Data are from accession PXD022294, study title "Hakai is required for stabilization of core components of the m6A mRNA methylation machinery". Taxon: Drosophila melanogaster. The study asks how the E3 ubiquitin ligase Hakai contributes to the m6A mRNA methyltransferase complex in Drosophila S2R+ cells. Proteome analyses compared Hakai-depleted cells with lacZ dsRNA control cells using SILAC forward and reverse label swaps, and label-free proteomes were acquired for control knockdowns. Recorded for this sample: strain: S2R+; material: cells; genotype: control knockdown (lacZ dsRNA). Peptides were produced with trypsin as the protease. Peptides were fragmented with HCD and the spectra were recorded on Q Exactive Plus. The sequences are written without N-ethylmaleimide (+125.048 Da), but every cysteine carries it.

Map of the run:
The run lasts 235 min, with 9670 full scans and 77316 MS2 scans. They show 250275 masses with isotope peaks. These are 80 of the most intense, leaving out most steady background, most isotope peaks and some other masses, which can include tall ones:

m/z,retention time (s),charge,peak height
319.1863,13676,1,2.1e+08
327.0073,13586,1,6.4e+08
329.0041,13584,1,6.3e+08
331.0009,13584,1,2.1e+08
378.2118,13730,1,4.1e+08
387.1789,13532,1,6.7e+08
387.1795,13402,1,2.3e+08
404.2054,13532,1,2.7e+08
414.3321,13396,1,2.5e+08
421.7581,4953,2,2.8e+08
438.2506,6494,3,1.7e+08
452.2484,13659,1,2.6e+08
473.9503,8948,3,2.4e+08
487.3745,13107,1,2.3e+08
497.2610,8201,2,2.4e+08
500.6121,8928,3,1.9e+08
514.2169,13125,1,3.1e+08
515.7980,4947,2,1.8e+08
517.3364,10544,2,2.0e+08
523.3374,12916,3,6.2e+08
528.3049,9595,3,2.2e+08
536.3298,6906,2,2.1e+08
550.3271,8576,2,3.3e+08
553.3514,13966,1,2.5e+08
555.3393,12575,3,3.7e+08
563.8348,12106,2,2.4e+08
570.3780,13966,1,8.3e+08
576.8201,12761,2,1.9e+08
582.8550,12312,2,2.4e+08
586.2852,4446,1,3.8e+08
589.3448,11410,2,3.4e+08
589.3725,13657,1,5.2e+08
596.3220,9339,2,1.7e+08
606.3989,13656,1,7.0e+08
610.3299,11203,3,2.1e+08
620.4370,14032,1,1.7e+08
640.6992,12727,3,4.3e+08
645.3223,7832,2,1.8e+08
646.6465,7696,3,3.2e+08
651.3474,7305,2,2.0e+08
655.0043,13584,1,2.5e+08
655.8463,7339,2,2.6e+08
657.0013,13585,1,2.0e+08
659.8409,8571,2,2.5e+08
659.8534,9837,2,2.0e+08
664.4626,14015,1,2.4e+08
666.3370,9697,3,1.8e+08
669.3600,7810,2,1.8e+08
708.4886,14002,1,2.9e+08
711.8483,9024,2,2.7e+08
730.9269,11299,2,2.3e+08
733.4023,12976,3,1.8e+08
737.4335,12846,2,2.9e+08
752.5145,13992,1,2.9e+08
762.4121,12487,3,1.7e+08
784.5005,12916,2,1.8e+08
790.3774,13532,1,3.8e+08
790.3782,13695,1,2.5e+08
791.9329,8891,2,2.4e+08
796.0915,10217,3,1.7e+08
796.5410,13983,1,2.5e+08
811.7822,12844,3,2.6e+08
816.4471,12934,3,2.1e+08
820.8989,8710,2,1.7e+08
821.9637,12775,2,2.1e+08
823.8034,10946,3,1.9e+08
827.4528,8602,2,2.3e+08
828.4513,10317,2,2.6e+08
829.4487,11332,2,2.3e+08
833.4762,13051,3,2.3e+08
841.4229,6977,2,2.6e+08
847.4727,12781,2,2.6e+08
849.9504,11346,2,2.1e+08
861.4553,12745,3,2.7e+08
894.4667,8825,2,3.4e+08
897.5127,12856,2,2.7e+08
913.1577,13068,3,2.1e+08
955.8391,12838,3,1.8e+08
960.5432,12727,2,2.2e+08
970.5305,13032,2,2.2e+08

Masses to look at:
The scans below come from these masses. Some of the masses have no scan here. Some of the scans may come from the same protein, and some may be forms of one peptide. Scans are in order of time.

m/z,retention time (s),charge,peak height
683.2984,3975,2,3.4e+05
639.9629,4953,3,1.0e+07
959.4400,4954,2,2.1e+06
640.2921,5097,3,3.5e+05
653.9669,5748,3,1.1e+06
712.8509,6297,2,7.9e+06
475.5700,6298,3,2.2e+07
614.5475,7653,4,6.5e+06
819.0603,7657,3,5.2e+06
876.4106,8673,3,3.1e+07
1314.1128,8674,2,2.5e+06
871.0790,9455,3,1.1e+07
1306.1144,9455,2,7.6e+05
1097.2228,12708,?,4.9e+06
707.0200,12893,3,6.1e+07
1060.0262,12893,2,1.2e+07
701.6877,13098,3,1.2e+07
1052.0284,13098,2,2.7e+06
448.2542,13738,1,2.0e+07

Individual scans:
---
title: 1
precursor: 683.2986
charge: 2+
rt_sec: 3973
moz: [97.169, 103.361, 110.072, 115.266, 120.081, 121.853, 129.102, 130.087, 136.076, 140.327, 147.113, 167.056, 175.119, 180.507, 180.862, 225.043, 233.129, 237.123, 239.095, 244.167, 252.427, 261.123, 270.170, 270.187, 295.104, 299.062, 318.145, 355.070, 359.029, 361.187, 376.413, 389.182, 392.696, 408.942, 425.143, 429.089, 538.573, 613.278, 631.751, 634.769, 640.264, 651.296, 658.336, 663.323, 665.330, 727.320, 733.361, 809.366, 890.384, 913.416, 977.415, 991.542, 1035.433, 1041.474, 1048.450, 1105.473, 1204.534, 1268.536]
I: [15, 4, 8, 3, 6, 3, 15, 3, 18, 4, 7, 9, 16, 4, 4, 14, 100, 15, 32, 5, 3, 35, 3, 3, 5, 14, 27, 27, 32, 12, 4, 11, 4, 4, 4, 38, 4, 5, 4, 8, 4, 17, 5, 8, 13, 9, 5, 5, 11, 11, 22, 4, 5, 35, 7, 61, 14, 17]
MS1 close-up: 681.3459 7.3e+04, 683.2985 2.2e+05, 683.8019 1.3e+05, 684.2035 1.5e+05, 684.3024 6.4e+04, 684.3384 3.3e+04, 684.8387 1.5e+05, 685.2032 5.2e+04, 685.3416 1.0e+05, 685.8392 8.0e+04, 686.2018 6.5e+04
Fragment matches:
- 175.119: y1 +R
- 613.278: y4 +M[Oxidation]QY
- 727.320: y5 +N
- 890.384: y6 +Y
- 977.415: y7 +S
- 1048.450: y8 +A
- 1105.473: y9 +G
- 1268.536: y10 +Y
- 634.769: y10^2+
- 261.123: b2 +PY
- 318.145: b3 +G
- 389.182: b4 +A
- 663.323: y5-CH4SO
- 913.416: y7-CH4SO
- 1041.474: y9-CH4SO
- 1204.534: y10-CH4SO
- 233.129: a2
- 361.187: a4
- 651.296: precursor-CH4SO^2+
- 136.076: Imm-Y
Call: PYGASYNM[Oxidation]QYR
P(correct): 99%

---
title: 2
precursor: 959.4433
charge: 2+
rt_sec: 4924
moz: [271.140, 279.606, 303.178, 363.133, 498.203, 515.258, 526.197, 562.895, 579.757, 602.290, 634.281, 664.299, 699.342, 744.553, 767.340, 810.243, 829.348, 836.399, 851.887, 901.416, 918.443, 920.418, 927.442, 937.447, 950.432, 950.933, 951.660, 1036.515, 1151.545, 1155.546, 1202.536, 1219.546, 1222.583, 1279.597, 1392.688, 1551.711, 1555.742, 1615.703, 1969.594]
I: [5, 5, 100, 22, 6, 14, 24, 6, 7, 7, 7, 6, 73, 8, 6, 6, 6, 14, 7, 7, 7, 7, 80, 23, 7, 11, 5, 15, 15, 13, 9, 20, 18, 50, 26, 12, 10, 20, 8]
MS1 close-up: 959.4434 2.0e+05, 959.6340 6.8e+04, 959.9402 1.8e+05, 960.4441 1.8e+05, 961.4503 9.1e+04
Fragment matches:
- 303.178: y2 +QR
- 515.258: y4 +PD
- 602.290: y5 +S
- 699.342: y6 +P
- 836.399: y7 +H
- 937.447: y8 +T
- 1036.515: y9 +V
- 1151.545: y10 +D
- 1222.583: y11 +A
- 1279.597: y12 +G
- 1392.688: y13 +I
- 1555.742: y14 +Y
- 851.887: y15^2+ +M[Oxidation]
- 363.133: b3 +NTM[Oxidation]
- 526.197: b4 +Y
- 767.340: b7 +IGA
- 1219.546: b11
- 1615.703: b15
- 920.418: y8-NH3
- 1155.546: b11-CH4SO
- 1551.711: b15-CH4SO
- 498.203: a4
- 927.442: precursor-CH4SO^2+
- 950.432: precursor-H2O^2+
- 950.933: precursor-NH3^2+
Call: NTM[Oxidation]YIGADVTHPSPDQR
P(correct): 99%

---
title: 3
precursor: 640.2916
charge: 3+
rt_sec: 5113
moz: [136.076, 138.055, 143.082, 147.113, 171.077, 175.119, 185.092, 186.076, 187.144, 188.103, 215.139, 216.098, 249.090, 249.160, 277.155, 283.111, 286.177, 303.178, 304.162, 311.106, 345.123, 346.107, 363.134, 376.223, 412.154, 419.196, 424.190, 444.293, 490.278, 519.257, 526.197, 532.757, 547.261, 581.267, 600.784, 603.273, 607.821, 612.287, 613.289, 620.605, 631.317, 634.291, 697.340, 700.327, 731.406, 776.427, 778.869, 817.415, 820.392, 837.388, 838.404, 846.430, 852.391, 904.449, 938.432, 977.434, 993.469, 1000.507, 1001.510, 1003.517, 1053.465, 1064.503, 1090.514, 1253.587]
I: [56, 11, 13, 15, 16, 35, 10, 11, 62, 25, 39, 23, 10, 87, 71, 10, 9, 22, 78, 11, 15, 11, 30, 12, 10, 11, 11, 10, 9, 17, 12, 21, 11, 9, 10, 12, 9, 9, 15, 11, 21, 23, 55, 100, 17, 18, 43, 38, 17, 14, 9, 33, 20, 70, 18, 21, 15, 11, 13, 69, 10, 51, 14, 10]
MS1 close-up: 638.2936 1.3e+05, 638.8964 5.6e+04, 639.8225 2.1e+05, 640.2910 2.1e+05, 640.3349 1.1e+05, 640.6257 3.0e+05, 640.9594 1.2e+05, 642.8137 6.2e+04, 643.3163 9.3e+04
Against scan 2, the neutral mass is about 0.98 Da heavier. Recurring here: that scan's b3 and b4. Moved by the same mass: that scan's y2 to 304.162, y5 to 603.273, y6 to 700.327, y7 to 837.388, y8 to 938.432.
Fragment matches:
- 175.119: y1 +R
- 304.162: y2 +Q[Deamidated]
- 603.273: y5 +SPD
- 700.327: y6 +P
- 837.388: y7 +H
- 938.432: y8 +T
- 519.257: y9^2+ +V
- 612.287: y11^2+ +AD
- 697.340: y13^2+ +IG
- 778.869: y14^2+ +Y
- 852.391: y15^2+ +M[Oxidation]
- 216.098: b2 +NT
- 363.134: b3 +M[Oxidation]
- 526.197: b4 +Y
- 820.392: y15-CH4SO^2+
- 345.123: b3-H2O
- 346.107: b3-NH3
- 188.103: a2
- 634.291: precursor-H2O^3+
- 412.154: int. TM[Oxidation]Y
- 424.190: int. M[Oxidation]YI
- 136.076: Imm-Y
Call: NTM[Oxidation]YIGADVTHPSPDQ[Deamidated]R
P(correct): 90%

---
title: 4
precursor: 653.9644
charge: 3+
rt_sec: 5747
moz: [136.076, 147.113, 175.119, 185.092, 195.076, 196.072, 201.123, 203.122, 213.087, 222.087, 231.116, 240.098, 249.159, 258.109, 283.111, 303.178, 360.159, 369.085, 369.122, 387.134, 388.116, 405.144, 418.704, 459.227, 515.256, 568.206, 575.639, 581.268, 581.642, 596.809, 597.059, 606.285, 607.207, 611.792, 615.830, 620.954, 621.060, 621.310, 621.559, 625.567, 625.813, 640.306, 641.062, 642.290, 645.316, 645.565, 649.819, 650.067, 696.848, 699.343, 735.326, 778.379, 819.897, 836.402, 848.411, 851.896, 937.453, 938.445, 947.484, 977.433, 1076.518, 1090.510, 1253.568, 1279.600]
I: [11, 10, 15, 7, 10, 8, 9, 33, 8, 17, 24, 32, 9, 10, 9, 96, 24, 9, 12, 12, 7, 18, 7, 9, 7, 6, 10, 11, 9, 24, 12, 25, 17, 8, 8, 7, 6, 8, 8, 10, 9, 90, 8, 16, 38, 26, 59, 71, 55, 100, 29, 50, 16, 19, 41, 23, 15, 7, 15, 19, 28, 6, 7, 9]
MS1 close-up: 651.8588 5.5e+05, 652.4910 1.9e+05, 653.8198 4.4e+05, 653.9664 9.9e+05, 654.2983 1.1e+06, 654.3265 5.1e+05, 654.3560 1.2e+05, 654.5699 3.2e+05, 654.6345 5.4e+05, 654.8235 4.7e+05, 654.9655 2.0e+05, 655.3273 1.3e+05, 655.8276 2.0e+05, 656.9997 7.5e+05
Against scan 2, the neutral mass is about 42.00 Da heavier. Recurring here: that scan's y2, y4, y6, y7, y8, y12 and y15^2+. Moved by the same mass: that scan's b4 to 568.206.
Fragment matches:
- 175.119: y1 +R
- 303.178: y2 +Q
- 515.256: y4 +PD
- 699.343: y6 +PS
- 836.402: y7 +H
- 418.704: y7^2+
- 937.453: y8 +T
- 611.792: y11^2+ +ADV
- 1279.600: y12 +G
- 640.306: y12^2+
- 696.848: y13^2+ +I
- 778.379: y14^2+ +Y
- 851.896: y15^2+ +M[Oxidation]
- 258.109: b2 +[Acetyl]-NT
- 405.144: b3 +M[Oxidation]
- 568.206: b4 +Y
- 819.897: y15-CH4SO^2+
- 240.098: b2-H2O
- 387.134: b3-H2O
- 388.116: b3-NH3
- 185.092: int. PS
- 201.123: int. VT
- 213.087: int. PD
- 136.076: Imm-Y
Call: [Acetyl]-NTM[Oxidation]YIGADVTHPSPDQR
P(correct): 70%

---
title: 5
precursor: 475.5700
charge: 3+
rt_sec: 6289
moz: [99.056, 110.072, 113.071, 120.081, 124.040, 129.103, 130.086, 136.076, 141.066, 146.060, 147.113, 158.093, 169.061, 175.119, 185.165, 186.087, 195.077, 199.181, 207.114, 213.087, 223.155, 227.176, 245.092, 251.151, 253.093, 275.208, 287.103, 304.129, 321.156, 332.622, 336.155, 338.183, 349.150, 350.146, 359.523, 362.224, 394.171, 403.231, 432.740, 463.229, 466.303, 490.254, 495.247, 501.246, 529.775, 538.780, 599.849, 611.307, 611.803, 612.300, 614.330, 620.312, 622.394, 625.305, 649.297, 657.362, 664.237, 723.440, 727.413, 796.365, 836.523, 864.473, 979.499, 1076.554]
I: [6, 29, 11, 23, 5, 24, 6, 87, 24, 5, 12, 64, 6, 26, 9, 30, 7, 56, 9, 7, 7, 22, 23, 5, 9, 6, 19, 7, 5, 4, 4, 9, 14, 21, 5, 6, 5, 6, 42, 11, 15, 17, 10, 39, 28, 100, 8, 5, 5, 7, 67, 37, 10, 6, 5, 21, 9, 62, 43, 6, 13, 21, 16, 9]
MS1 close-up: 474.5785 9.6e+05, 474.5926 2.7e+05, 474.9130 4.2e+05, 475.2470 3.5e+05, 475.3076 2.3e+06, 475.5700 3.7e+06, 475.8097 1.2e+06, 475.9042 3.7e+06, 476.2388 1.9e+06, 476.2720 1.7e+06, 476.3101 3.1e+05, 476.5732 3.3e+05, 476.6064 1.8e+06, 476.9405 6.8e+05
Fragment matches:
- 175.119: y1 +R
- 338.183: y2 +Y
- 501.246: y3 +Y
- 614.330: y4 +I
- 727.413: y5 +I
- 864.473: y6 +H
- 432.740: y6^2+
- 979.499: y7 +D
- 490.254: y7^2+
- 1076.554: y8 +P
- 538.780: y8^2+
- 359.523: y8^3+
- 620.312: y9^2+ +Y
- 186.087: b2 +NA
- 349.150: b3 +Y
- 529.775: y8-H2O^2+
- 611.307: y9-H2O^2+
- 611.803: y9-NH3^2+
- 169.061: b2-NH3
- 158.093: a2
- 321.156: a3
- 199.181: int. II-CO
- 213.087: int. PD
- 223.155: int. HI-CO
- 227.176: int. II
- 251.151: int. HI
- 253.093: int. DH
- 350.146: int. PDH
- 463.229: int. PDHI
- 110.072: Imm-H
- 136.076: Imm-Y
- 612.300: y9-NH3^2+ isotope
Call: NAYPDHIIYYR
P(correct): 99%

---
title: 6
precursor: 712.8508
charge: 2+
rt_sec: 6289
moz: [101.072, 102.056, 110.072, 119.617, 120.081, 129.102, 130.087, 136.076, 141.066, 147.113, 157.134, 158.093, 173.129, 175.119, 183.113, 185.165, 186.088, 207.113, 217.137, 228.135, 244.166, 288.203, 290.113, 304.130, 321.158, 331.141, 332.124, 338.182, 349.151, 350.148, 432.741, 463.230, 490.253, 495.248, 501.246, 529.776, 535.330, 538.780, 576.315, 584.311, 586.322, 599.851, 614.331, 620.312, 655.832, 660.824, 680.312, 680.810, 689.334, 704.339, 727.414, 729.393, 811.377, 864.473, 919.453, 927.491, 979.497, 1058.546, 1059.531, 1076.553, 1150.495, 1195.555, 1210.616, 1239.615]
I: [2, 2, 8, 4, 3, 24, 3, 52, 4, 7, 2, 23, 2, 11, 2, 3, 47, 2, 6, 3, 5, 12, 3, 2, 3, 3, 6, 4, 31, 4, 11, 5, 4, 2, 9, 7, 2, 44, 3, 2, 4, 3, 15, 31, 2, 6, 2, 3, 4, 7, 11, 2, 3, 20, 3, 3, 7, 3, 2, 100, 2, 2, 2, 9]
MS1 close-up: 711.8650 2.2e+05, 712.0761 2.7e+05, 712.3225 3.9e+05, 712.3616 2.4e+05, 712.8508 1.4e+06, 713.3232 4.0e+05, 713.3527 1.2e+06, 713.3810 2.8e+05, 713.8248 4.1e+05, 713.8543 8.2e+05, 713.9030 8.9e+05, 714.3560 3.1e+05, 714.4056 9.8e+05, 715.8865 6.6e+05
Same neutral mass as scan 5, at another charge and at about the same time. The peaks in common include scan 5's y5, y6, y6^2+, y7, y7^2+, y8, y8^2+ and y9^2+.
Fragment matches:
- 175.119: y1 +R
- 338.182: y2 +Y
- 501.246: y3 +Y
- 614.331: y4 +I
- 727.414: y5 +I
- 864.473: y6 +H
- 432.741: y6^2+
- 979.497: y7 +D
- 490.253: y7^2+
- 1076.553: y8 +P
- 538.780: y8^2+
- 1239.615: y9 +Y
- 620.312: y9^2+
- 655.832: y10^2+ +A
- 186.088: b2 +NA
- 349.151: b3 +Y
- 811.377: b7
- 1058.546: y8-H2O
- 1059.531: y8-NH3
- 529.776: y8-H2O^2+
- 331.141: b3-H2O
- 332.124: b3-NH3
- 158.093: a2
- 321.158: a3
- 704.339: precursor-NH3^2+
- 350.148: int. PDH
- 463.230: int. PDHI
- 576.315: int. PDHII
- 110.072: Imm-H
- 136.076: Imm-Y
Call: NAYPDHIIYYR
P(correct): 99%

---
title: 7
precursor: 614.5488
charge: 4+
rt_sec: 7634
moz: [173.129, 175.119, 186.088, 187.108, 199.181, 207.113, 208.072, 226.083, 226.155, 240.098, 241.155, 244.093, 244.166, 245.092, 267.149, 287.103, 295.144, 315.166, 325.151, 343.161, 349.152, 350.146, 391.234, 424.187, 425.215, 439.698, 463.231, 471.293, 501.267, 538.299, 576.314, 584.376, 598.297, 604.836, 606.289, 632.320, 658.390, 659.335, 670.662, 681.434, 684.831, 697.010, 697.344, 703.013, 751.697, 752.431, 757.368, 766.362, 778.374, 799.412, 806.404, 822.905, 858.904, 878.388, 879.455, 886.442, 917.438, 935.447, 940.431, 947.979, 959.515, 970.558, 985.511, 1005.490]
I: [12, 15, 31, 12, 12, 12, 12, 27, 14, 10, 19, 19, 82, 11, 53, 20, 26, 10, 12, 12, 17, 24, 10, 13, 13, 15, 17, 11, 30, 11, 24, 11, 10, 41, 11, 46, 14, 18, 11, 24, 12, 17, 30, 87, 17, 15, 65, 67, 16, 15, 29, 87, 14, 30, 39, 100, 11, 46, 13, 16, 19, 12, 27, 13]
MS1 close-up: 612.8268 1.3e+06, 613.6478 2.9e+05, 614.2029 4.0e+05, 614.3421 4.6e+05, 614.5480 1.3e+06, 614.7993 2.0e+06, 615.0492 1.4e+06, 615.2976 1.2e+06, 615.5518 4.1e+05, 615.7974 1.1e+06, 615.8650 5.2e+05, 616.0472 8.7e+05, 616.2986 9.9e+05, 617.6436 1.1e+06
Compared with scan 5, this peptide measures about 1030.48 Da heavier. The peaks in common include scan 5's b2 and b3. Shifted by that mass, divided by the ion's charge: scan 5's y6^2+ to 947.979 (y16^2+ here), y7^2+ to 1005.490 (y17^2+ here), y8^3+ to 703.013 (y18^3+ here).
Fragment matches:
- 244.166: y2 +PK
- 391.234: y3 +F
- 576.314: y5 +GQ
- 778.374: y7 +SD
- 684.831: y12^2+
- 766.362: y13^2+ +Y
- 822.905: y14^2+ +I
- 879.455: y15^2+ +I
- 947.979: y16^2+ +H
- 632.320: y16^3+
- 1005.490: y17^2+ +D
- 670.662: y17^3+
- 703.013: y18^3+ +P
- 757.368: y19^3+ +Y
- 186.088: b2 +NA
- 349.152: b3 +Y
- 940.431: b16^2+
- 226.155: y2-H2O
- 917.438: y9-NH3
- 187.108: int. VS
- 350.146: int. PDH
- 463.231: int. PDHI
Call: NAYPDHIIYYRDGVSDGQFPK
P(correct): 99%

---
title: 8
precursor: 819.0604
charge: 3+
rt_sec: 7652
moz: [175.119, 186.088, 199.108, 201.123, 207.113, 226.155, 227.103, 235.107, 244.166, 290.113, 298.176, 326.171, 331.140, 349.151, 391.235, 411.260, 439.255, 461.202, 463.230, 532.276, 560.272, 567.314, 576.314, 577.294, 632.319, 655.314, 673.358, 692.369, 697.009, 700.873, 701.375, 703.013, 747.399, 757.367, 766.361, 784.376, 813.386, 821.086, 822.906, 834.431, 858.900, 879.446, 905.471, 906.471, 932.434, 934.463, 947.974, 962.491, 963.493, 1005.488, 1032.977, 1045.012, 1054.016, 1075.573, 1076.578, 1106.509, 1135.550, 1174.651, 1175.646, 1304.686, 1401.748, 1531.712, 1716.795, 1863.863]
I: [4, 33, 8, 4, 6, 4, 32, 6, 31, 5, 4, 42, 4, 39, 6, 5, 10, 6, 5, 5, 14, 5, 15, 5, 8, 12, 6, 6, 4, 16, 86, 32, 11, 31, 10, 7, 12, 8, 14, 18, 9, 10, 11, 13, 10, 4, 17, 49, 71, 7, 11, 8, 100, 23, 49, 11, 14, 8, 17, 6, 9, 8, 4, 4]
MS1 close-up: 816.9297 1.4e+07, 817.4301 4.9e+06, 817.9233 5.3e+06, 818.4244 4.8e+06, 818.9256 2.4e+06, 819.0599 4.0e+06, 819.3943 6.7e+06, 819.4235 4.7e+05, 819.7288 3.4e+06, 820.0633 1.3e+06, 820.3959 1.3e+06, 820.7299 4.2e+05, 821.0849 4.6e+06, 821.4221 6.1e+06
Same neutral mass as scan 7, in a different charge state and at about the same time. Shared peaks include scan 7's y5, y13^2+, y14^2+, y15^2+, y16^2+, y17^2+, y18^3+ and y19^3+.
Fragment matches:
- 244.166: y2 +PK
- 391.235: y3 +F
- 576.314: y5 +GQ
- 934.463: y9
- 1531.712: y13
- 766.361: y13^2+
- 822.906: y14^2+ +I
- 879.446: y15^2+ +I
- 947.974: y16^2+ +H
- 1005.488: y17^2+ +D
- 1054.016: y18^2+ +P
- 703.013: y18^3+
- 1135.550: y19^2+ +Y
- 757.367: y19^3+
- 186.088: b2 +NA
- 349.151: b3 +Y
- 1032.977: b18^2+
- 1106.509: b19^2+ +F
- 226.155: y2-H2O
- 1045.012: y18-H2O^2+
- 331.140: b3-H2O
- 813.386: precursor-NH3^3+
- 463.230: int. PDHI
Call: NAYPDHIIYYRDGVSDGQFPK
P(correct): 99%
Likely interfering peptide: YAPEVIGASGISESVR, 2+, precursor 817.92. Ions: y1 175.119, b2 235.107, b4 461.202, b5 560.272, y5 577.294, b6 673.358, y7 747.399, y8 834.431, y9 905.471, y10 962.491, y11 1075.573, y12 1174.651

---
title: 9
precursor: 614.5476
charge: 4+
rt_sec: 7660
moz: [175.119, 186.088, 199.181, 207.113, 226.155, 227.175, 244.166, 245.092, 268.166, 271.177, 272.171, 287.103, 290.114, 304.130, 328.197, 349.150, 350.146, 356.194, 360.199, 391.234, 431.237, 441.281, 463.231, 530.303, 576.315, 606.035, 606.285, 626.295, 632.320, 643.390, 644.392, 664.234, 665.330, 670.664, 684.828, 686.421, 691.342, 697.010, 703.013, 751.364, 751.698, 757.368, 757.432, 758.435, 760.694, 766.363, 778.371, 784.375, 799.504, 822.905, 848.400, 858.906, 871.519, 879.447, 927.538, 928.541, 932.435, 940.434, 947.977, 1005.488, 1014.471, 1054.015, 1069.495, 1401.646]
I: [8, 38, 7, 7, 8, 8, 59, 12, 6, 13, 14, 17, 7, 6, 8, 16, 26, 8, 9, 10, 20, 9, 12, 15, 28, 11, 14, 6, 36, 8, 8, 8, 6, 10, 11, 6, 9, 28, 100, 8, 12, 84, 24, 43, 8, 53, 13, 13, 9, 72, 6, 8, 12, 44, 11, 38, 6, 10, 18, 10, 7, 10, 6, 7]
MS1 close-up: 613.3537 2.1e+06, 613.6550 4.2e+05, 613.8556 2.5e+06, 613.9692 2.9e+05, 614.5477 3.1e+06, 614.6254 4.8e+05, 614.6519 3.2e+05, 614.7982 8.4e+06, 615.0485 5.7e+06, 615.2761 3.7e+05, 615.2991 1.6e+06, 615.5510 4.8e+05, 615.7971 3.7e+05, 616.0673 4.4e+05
The same neutral mass as scan 8, at another charge and at about the same time. Shared peaks include scan 8's y13^2+, y14^2+, y15^2+, y16^2+, y17^2+, y18^2+, y18^3+ and y19^3+.
Fragment matches:
- 244.166: y2 +PK
- 391.234: y3 +F
- 576.315: y5 +GQ
- 691.342: y6 +D
- 778.371: y7 +S
- 684.828: y12^2+
- 766.363: y13^2+ +Y
- 822.905: y14^2+ +I
- 879.447: y15^2+ +I
- 947.977: y16^2+ +H
- 632.320: y16^3+
- 1005.488: y17^2+ +D
- 670.664: y17^3+
- 1054.015: y18^2+ +P
- 703.013: y18^3+
- 757.368: y19^3+ +Y
- 186.088: b2 +NA
- 349.150: b3 +Y
- 940.434: b16^2+
- 226.155: y2-H2O
- 199.181: int. II-CO
- 227.175: int. II
- 350.146: int. PDH
- 463.231: int. PDHI
Call: NAYPDHIIYYRDGVSDGQFPK
P(correct): 99%
Likely interfering peptide: AGGLGINLVAANR, 2+, precursor 613.35. Ions: y1 175.119, b5 356.194, y3 360.199, y4 431.237, y5 530.303, y6 643.390, y7 757.432, y9 927.538

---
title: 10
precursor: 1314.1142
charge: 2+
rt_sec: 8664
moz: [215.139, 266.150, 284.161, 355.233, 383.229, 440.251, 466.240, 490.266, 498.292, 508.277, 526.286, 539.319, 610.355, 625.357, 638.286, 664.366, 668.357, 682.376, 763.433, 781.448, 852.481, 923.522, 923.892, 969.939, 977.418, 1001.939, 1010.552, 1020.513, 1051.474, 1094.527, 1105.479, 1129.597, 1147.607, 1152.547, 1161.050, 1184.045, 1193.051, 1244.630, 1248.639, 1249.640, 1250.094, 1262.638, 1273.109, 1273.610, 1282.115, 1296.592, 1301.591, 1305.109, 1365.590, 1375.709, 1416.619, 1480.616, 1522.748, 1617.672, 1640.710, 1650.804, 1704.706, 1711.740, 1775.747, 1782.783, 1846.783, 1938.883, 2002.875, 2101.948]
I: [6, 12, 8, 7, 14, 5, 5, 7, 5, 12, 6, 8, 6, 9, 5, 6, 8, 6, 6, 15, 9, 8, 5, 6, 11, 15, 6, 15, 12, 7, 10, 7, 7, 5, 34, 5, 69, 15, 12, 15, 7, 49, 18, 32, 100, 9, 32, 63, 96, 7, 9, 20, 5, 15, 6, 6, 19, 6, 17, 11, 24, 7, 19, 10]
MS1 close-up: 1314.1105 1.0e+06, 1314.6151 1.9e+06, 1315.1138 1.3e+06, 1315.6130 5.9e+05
Compared with scan 1, the neutral mass is about 1261.63 Da heavier. The peaks in common include that scan's y7 and y9. Shifted by that mass: that scan's b2 to 1522.748 (b15 here), b4 to 1650.804 (b17 here).
Fragment matches:
- 466.240: y3 +QYR
- 977.418: y7
- 1105.479: y9 +GA
- 1365.590: y11 +PY
- 1480.616: y12 +D
- 1617.672: y13 +H
- 1704.706: y14 +S
- 1775.747: y15 +A
- 1846.783: y16 +A
- 923.892: y16^2+
- 2002.875: y18 +GV
- 1001.939: y18^2+
- 2101.948: y19 +V
- 1051.474: y19^2+
- 1193.051: y22^2+ +PSV
- 526.286: b5
- 625.357: b6 +V
- 682.376: b7 +G
- 781.448: b8 +V
- 852.481: b9 +A
- 923.522: b10 +A
- 1010.552: b11 +S
- 1147.607: b12 +H
- 1262.638: b13 +D
- 1522.748: b15 +PY
- 1650.804: b17 +GA
- 1301.591: y11-CH4SO
- 1416.619: y12-CH4SO
- 1640.710: y14-CH4SO
- 1711.740: y15-CH4SO
- 1782.783: y16-CH4SO
- 1938.883: y18-CH4SO
- 969.939: y18-CH4SO^2+
- 1161.050: y22-CH4SO^2+
- 1184.045: y22-H2O^2+
- 508.277: b5-H2O
- 664.366: b7-H2O
- 763.433: b8-H2O
- 1129.597: b12-H2O
- 1244.630: b13-H2O
- 215.139: a2
- 498.292: a5
- 1282.115: precursor-CH4SO^2+
- 1305.109: precursor-H2O^2+
- 266.150: int. PSV-H2O
- 284.161: int. PSV
- 355.233: int. VVGV
- 383.229: int. PSVV
- 440.251: int. PSVVG
- 539.319: int. PSVVGV
Call: EIPSVVGVAASHDPYGASYNM[Oxidation]QYR
P(correct): 99%

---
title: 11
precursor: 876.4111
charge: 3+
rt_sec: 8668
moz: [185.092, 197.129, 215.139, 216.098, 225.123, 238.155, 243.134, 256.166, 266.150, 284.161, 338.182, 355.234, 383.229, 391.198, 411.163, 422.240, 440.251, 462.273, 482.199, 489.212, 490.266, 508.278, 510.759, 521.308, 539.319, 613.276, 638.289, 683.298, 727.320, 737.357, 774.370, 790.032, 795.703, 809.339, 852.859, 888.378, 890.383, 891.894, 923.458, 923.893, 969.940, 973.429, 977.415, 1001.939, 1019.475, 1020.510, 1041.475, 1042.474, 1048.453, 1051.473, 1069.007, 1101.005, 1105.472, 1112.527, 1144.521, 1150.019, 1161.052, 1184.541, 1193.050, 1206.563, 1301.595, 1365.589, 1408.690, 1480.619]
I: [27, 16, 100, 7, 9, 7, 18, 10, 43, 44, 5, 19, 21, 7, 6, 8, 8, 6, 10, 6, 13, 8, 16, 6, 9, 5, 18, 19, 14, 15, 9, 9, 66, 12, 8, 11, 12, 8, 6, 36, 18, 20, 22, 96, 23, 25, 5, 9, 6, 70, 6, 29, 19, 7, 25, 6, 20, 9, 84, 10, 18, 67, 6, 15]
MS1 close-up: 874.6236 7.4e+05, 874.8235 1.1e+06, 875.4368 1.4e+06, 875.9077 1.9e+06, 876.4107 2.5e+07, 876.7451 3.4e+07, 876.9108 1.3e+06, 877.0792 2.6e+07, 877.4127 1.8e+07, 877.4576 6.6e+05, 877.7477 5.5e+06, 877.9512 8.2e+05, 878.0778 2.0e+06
The same neutral mass as scan 10, in a different charge state and at about the same time. The peaks in common include that scan's y7, y9, y11, y12, y16^2+, y18^2+, y19^2+ and y22^2+.
Fragment matches:
- 338.182: y2 +YR
- 613.276: y4 +M[Oxidation]Q
- 727.320: y5 +N
- 890.383: y6 +Y
- 977.415: y7 +S
- 489.212: y7^2+
- 1048.453: y8 +A
- 1105.472: y9 +G
- 1365.589: y11 +PY
- 683.298: y11^2+
- 1480.619: y12 +D
- 809.339: y13^2+ +H
- 852.859: y14^2+ +S
- 888.378: y15^2+ +A
- 923.893: y16^2+ +A
- 973.429: y17^2+ +V
- 1001.939: y18^2+ +G
- 1051.473: y19^2+ +V
- 1101.005: y20^2+ +V
- 1144.521: y21^2+ +S
- 1193.050: y22^2+ +P
- 795.703: y22^3+
- 243.134: b2 +EI
- 1041.475: y9-CH4SO
- 1301.595: y11-CH4SO
- 891.894: y16-CH4SO^2+
- 969.940: y18-CH4SO^2+
- 1019.475: y19-CH4SO^2+
- 1042.474: y19-H2O^2+
- 1069.007: y20-CH4SO^2+
- 1112.527: y21-CH4SO^2+
- 1161.052: y22-CH4SO^2+
- 1184.541: y22-NH3^2+
- 225.123: b2-H2O
- 508.278: b5-H2O
- 215.139: a2
- 185.092: int. PS
- 216.098: int. GAS
- 256.166: int. VVG
- 266.150: int. PSV-H2O
- 284.161: int. PSV
- 355.234: int. VVGV
- 383.229: int. PSVV
- 411.163: int. ASHD
- 440.251: int. PSVVG
- 539.319: int. PSVVGV
Call: EIPSVVGVAASHDPYGASYNM[Oxidation]QYR
P(correct): 99%

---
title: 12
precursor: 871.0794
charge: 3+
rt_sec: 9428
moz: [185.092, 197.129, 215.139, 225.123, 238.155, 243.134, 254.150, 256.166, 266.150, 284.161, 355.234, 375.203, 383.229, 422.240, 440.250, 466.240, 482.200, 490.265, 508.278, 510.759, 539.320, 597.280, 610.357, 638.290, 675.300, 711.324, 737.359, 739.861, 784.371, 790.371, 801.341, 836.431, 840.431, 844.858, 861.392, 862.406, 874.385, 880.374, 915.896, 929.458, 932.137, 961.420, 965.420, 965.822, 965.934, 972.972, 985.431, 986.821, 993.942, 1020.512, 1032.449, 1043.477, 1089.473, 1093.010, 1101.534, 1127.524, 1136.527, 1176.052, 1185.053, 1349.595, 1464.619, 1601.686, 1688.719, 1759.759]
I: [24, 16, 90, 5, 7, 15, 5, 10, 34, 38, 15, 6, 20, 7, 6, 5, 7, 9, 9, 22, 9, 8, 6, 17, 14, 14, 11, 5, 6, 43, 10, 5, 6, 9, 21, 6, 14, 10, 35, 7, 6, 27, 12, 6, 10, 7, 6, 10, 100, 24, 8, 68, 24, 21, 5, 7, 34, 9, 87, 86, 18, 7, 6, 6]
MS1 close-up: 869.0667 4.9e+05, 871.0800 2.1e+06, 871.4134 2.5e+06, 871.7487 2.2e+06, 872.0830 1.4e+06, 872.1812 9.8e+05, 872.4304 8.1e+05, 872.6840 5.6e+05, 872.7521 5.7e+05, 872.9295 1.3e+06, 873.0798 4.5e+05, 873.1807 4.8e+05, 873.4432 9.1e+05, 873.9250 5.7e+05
Relative to scan 11, this peptide measures about 16.00 Da lighter. Recurring here: scan 11's b2. Shifted by that mass: that scan's y4 to 597.280, y5 to 711.324, y6 to 874.385, y7 to 961.420, y8 to 1032.449.
Fragment matches:
- 466.240: y3 +QYR
- 597.280: y4 +M
- 711.324: y5 +N
- 874.385: y6 +Y
- 961.420: y7 +S
- 1032.449: y8 +A
- 1089.473: y9 +G
- 1349.595: y11 +PY
- 675.300: y11^2+
- 1464.619: y12 +D
- 1601.686: y13 +H
- 801.341: y13^2+
- 1688.719: y14 +S
- 844.858: y14^2+
- 1759.759: y15 +A
- 880.374: y15^2+
- 915.896: y16^2+ +A
- 993.942: y18^2+ +GV
- 1043.477: y19^2+ +V
- 1093.010: y20^2+ +V
- 1136.527: y21^2+ +S
- 1185.053: y22^2+ +P
- 790.371: y22^3+
- 243.134: b2 +EI
- 985.431: y18-NH3^2+
- 1127.524: y21-H2O^2+
- 1176.052: y22-H2O^2+
- 225.123: b2-H2O
- 508.278: b5-H2O
- 215.139: a2
- 185.092: int. PS
- 256.166: int. VVG
- 266.150: int. PSV-H2O
- 284.161: int. PSV
- 355.234: int. VVGV
- 383.229: int. PSVV
- 440.250: int. PSVVG
- 539.320: int. PSVVGV
Call: EIPSVVGVAASHDPYGASYNMQYR
P(correct): 99%

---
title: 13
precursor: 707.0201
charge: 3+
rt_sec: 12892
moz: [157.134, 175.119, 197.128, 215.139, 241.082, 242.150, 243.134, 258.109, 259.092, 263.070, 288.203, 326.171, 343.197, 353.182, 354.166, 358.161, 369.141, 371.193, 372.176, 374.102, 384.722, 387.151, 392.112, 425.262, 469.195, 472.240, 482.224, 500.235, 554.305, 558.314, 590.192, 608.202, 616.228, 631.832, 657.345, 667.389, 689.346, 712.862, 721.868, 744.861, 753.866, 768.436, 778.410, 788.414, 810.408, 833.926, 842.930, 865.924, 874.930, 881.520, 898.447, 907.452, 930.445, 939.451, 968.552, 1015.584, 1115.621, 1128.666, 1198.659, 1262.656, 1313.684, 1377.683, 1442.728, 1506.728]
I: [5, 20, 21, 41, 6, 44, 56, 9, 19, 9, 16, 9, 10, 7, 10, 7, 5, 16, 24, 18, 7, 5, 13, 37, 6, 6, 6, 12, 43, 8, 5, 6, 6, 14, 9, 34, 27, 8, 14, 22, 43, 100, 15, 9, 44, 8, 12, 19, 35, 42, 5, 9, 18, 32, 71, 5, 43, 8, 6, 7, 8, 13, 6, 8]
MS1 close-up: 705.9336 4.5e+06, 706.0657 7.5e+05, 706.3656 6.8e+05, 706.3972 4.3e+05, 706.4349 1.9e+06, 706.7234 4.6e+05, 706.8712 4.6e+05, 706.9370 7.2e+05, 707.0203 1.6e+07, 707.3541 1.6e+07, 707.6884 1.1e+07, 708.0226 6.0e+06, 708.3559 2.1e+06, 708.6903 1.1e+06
Fragment matches:
- 175.119: y1 +R
- 288.203: y2 +L
- 425.262: y3 +H
- 554.305: y4 +E
- 667.389: y5 +L
- 768.436: y6 +T
- 384.722: y6^2+
- 881.520: y7 +I
- 968.552: y8 +S
- 1115.621: y9 +F
- 558.314: y9^2+
- 1262.656: y10 +M[Oxidation]
- 631.832: y10^2+
- 1377.683: y11 +D
- 689.346: y11^2+
- 1506.728: y12 +E
- 753.866: y12^2+
- 810.408: y13^2+ +I
- 874.930: y14^2+ +E
- 939.451: y15^2+ +E
- 242.150: b3 +GAL
- 371.193: b4 +E
- 500.235: b5 +E
- 1198.659: y10-CH4SO
- 1313.684: y11-CH4SO
- 657.345: y11-CH4SO^2+
- 1442.728: y12-CH4SO
- 721.868: y12-CH4SO^2+
- 744.861: y12-H2O^2+
- 778.410: y13-CH4SO^2+
- 842.930: y14-CH4SO^2+
- 865.924: y14-H2O^2+
- 907.452: y15-CH4SO^2+
- 930.445: y15-H2O^2+
- 353.182: b4-H2O
- 482.224: b5-H2O
- 343.197: a4
- 472.240: a5
- 197.128: int. IT-H2O
- 215.139: int. IT
- 241.082: int. EE-H2O
- 243.134: int. LE
- 259.092: int. EE
- 263.070: int. DM[Oxidation]
- 354.166: int. LEE-H2O
- 358.161: int. IED
- 372.176: int. LEE
- 374.102: int. EDM[Oxidation]-H2O
- 392.112: int. EDM[Oxidation]
Call: GALEEIEDM[Oxidation]FSITLEHLR
P(correct): 99%

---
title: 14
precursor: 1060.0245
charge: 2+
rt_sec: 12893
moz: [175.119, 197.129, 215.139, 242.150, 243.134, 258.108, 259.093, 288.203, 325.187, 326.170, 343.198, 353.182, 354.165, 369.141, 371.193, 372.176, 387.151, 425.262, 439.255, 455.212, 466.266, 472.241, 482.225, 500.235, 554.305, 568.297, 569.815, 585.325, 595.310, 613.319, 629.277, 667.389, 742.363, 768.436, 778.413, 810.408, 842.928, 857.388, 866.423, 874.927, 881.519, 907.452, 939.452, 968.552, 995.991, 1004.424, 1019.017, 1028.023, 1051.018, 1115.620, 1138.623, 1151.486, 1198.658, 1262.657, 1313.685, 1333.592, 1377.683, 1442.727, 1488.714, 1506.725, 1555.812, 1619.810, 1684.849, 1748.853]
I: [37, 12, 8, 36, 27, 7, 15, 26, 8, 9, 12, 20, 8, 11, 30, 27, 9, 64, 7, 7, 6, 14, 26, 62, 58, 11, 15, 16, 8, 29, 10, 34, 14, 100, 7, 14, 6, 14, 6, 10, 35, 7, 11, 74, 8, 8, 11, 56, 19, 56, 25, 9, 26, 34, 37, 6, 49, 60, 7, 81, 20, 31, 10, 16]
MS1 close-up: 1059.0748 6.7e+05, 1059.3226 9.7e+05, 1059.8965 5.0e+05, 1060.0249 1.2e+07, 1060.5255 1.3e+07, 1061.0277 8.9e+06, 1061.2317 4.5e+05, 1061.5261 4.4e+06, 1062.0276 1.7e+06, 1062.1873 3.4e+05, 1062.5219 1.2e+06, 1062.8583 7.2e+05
The same neutral mass as scan 13, in a different charge state and at about the same time. The peaks in common include that scan's y8, y9, y10, y11, y12, y13^2+, y14^2+ and y15^2+.
Fragment matches:
- 175.119: y1 +R
- 288.203: y2 +L
- 425.262: y3 +H
- 554.305: y4 +E
- 667.389: y5 +L
- 768.436: y6 +T
- 881.519: y7 +I
- 968.552: y8 +S
- 1115.620: y9 +F
- 1262.657: y10 +M[Oxidation]
- 1377.683: y11 +D
- 1506.725: y12 +E
- 1619.810: y13 +I
- 810.408: y13^2+
- 1748.853: y14 +E
- 874.927: y14^2+
- 939.452: y15^2+ +E
- 995.991: y16^2+ +L
- 242.150: b3 +GAL
- 371.193: b4 +E
- 500.235: b5 +E
- 613.319: b6 +I
- 742.363: b7 +E
- 857.388: b8 +D
- 1004.424: b9 +M[Oxidation]
- 1151.486: b10 +F
- 1198.658: y10-CH4SO
- 1313.685: y11-CH4SO
- 1442.727: y12-CH4SO
- 1488.714: y12-H2O
- 1555.812: y13-CH4SO
- 778.413: y13-CH4SO^2+
- 1684.849: y14-CH4SO
- 842.928: y14-CH4SO^2+
- 866.423: y14-NH3^2+
- 907.452: y15-CH4SO^2+
- 353.182: b4-H2O
- 482.225: b5-H2O
- 595.310: b6-H2O
- 1333.592: b12-H2O
- 343.198: a4
- 472.241: a5
- 585.325: a6
- 1028.023: precursor-CH4SO^2+
- 1051.018: precursor-H2O^2+
- 197.129: int. IT-H2O
- 215.139: int. IT
- 243.134: int. LE
- 259.093: int. EE
- 354.165: int. LEE-H2O
- 372.176: int. LEE
Call: GALEEIEDM[Oxidation]FSITLEHLR
P(correct): 99%

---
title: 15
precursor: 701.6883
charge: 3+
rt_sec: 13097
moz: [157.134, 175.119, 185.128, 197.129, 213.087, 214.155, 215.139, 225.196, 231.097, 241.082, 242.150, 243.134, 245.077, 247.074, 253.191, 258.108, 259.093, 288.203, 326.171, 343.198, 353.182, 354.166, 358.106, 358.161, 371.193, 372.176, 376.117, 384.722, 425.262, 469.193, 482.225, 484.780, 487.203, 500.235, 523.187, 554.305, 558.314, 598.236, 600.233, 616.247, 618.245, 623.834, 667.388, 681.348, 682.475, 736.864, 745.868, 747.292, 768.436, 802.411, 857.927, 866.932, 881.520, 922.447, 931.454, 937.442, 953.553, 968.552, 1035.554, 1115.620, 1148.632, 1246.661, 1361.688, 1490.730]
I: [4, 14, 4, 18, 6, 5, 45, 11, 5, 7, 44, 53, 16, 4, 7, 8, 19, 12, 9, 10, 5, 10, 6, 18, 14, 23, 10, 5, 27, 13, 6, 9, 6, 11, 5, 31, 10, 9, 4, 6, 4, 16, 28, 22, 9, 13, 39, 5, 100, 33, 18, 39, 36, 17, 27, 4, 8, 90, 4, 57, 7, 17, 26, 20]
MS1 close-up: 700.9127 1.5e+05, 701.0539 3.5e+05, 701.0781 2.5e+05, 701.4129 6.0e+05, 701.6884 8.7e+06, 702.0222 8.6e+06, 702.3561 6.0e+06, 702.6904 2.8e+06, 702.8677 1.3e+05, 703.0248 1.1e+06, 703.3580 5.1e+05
Relative to scan 14, the neutral mass is about 15.99 Da lighter. Recurring here: that scan's y2, y3, y4, y5, y6, y7, y8 and y9. Shifted by that mass, divided by the ion's charge: scan 14's y10 to 1246.661, y11 to 1361.688, y12 to 1490.730, y13^2+ to 802.411, y14^2+ to 866.932.
Fragment matches:
- 175.119: y1 +R
- 288.203: y2 +L
- 425.262: y3 +H
- 554.305: y4 +E
- 667.388: y5 +L
- 768.436: y6 +T
- 384.722: y6^2+
- 881.520: y7 +I
- 968.552: y8 +S
- 484.780: y8^2+
- 1115.620: y9 +F
- 558.314: y9^2+
- 1246.661: y10 +M
- 623.834: y10^2+
- 1361.688: y11 +D
- 681.348: y11^2+
- 1490.730: y12 +E
- 745.868: y12^2+
- 802.411: y13^2+ +I
- 866.932: y14^2+ +E
- 931.454: y15^2+ +E
- 242.150: b3 +GAL
- 371.193: b4 +E
- 500.235: b5 +E
- 736.864: y12-H2O^2+
- 857.927: y14-H2O^2+
- 922.447: y15-H2O^2+
- 353.182: b4-H2O
- 482.225: b5-H2O
- 214.155: a3
- 343.198: a4
- 157.134: int. AL-CO
- 185.128: int. AL
- 197.129: int. IT-H2O
- 215.139: int. IT
- 231.097: int. EE-CO
- 241.082: int. EE-H2O
- 243.134: int. LE
- 245.077: int. ED
- 247.074: int. DM
- 259.093: int. EE
- 354.166: int. LEE-H2O
- 358.106: int. EDM-H2O
- 358.161: int. IED
- 372.176: int. LEE
- 376.117: int. EDM
- 487.203: int. EIED
- 523.187: int. EDMF
Call: GALEEIEDMFSITLEHLR
P(correct): 99%

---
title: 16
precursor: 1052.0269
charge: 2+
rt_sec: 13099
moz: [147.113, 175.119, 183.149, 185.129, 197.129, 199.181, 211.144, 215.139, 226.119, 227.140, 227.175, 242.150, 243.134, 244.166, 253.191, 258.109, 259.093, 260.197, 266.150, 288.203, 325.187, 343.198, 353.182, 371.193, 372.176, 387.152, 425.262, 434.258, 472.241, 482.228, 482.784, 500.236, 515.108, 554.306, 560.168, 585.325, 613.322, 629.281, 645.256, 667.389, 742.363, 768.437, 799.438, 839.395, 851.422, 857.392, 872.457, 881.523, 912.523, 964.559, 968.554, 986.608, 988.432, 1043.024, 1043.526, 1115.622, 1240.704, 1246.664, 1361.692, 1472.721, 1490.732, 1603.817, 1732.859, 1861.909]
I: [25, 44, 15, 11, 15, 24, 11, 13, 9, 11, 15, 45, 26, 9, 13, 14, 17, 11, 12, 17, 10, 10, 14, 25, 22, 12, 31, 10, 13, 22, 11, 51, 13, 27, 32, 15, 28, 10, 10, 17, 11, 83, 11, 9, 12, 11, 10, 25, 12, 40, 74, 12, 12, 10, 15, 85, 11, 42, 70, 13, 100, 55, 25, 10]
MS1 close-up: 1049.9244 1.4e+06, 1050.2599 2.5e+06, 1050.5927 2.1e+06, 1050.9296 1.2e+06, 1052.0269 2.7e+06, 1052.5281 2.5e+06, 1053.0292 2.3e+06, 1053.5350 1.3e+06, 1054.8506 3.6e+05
The same neutral mass as scan 15, at another charge and at about the same time. The peaks in common include scan 15's y5, y6, y7, y8, y9, y10, y11 and y12.
Fragment matches:
- 175.119: y1 +R
- 288.203: y2 +L
- 425.262: y3 +H
- 554.306: y4 +E
- 667.389: y5 +L
- 768.437: y6 +T
- 881.523: y7 +I
- 968.554: y8 +S
- 1115.622: y9 +F
- 1246.664: y10 +M
- 1361.692: y11 +D
- 1490.732: y12 +E
- 1603.817: y13 +I
- 1732.859: y14 +E
- 1861.909: y15 +E
- 242.150: b3 +GAL
- 371.193: b4 +E
- 500.236: b5 +E
- 613.322: b6 +I
- 742.363: b7 +E
- 857.392: b8 +D
- 988.432: b9 +M
- 1472.721: y12-H2O
- 353.182: b4-H2O
- 482.228: b5-H2O
- 343.198: a4
- 472.241: a5
- 585.325: a6
- 1043.024: precursor-H2O^2+
- 185.129: int. AL
- 197.129: int. IT-H2O
- 215.139: int. IT
- 243.134: int. LE
- 259.093: int. EE
- 372.176: int. LEE
- 1043.526: precursor-H2O^2+ isotope
Call: GALEEIEDMFSITLEHLR
P(correct): 99%

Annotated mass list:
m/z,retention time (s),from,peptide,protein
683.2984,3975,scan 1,PYGASYNM[Oxidation]QYR,AGO2
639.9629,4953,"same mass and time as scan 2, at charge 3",NTM[Oxidation]YIGADVTHPSPDQR,AGO2
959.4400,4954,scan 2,NTM[Oxidation]YIGADVTHPSPDQR,AGO2
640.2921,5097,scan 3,NTM[Oxidation]YIGADVTHPSPDQ[Deamidated]R,AGO2
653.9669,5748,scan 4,[Acetyl]-NTM[Oxidation]YIGADVTHPSPDQR (uncertain),"AGO2, if the peptide is right"
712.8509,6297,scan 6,NAYPDHIIYYR,AGO2
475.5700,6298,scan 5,NAYPDHIIYYR,AGO2
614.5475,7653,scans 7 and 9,NAYPDHIIYYRDGVSDGQFPK,AGO2
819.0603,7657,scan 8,NAYPDHIIYYRDGVSDGQFPK,AGO2
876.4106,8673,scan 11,EIPSVVGVAASHDPYGASYNM[Oxidation]QYR,AGO2
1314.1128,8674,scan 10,EIPSVVGVAASHDPYGASYNM[Oxidation]QYR,AGO2
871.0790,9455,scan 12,EIPSVVGVAASHDPYGASYNMQYR,AGO2
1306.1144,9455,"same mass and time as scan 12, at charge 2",EIPSVVGVAASHDPYGASYNMQYR,AGO2
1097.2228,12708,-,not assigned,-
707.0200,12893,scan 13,GALEEIEDM[Oxidation]FSITLEHLR,AGO2
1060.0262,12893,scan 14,GALEEIEDM[Oxidation]FSITLEHLR,AGO2
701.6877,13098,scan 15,GALEEIEDMFSITLEHLR,AGO2
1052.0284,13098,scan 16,GALEEIEDMFSITLEHLR,AGO2
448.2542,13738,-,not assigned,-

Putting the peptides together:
- Scans 1, 2, 3, 5, 6, 7, 8, 9, 10, 11, 12, 13, 14, 15 and 16: 6 peptides of Protein argonaute-2 (AGO2, Q9VUQ5). These scans cover residues 958-998, 1002-1019 and 1026-1046 of its 1214 residues. Scan 4 may belong here too.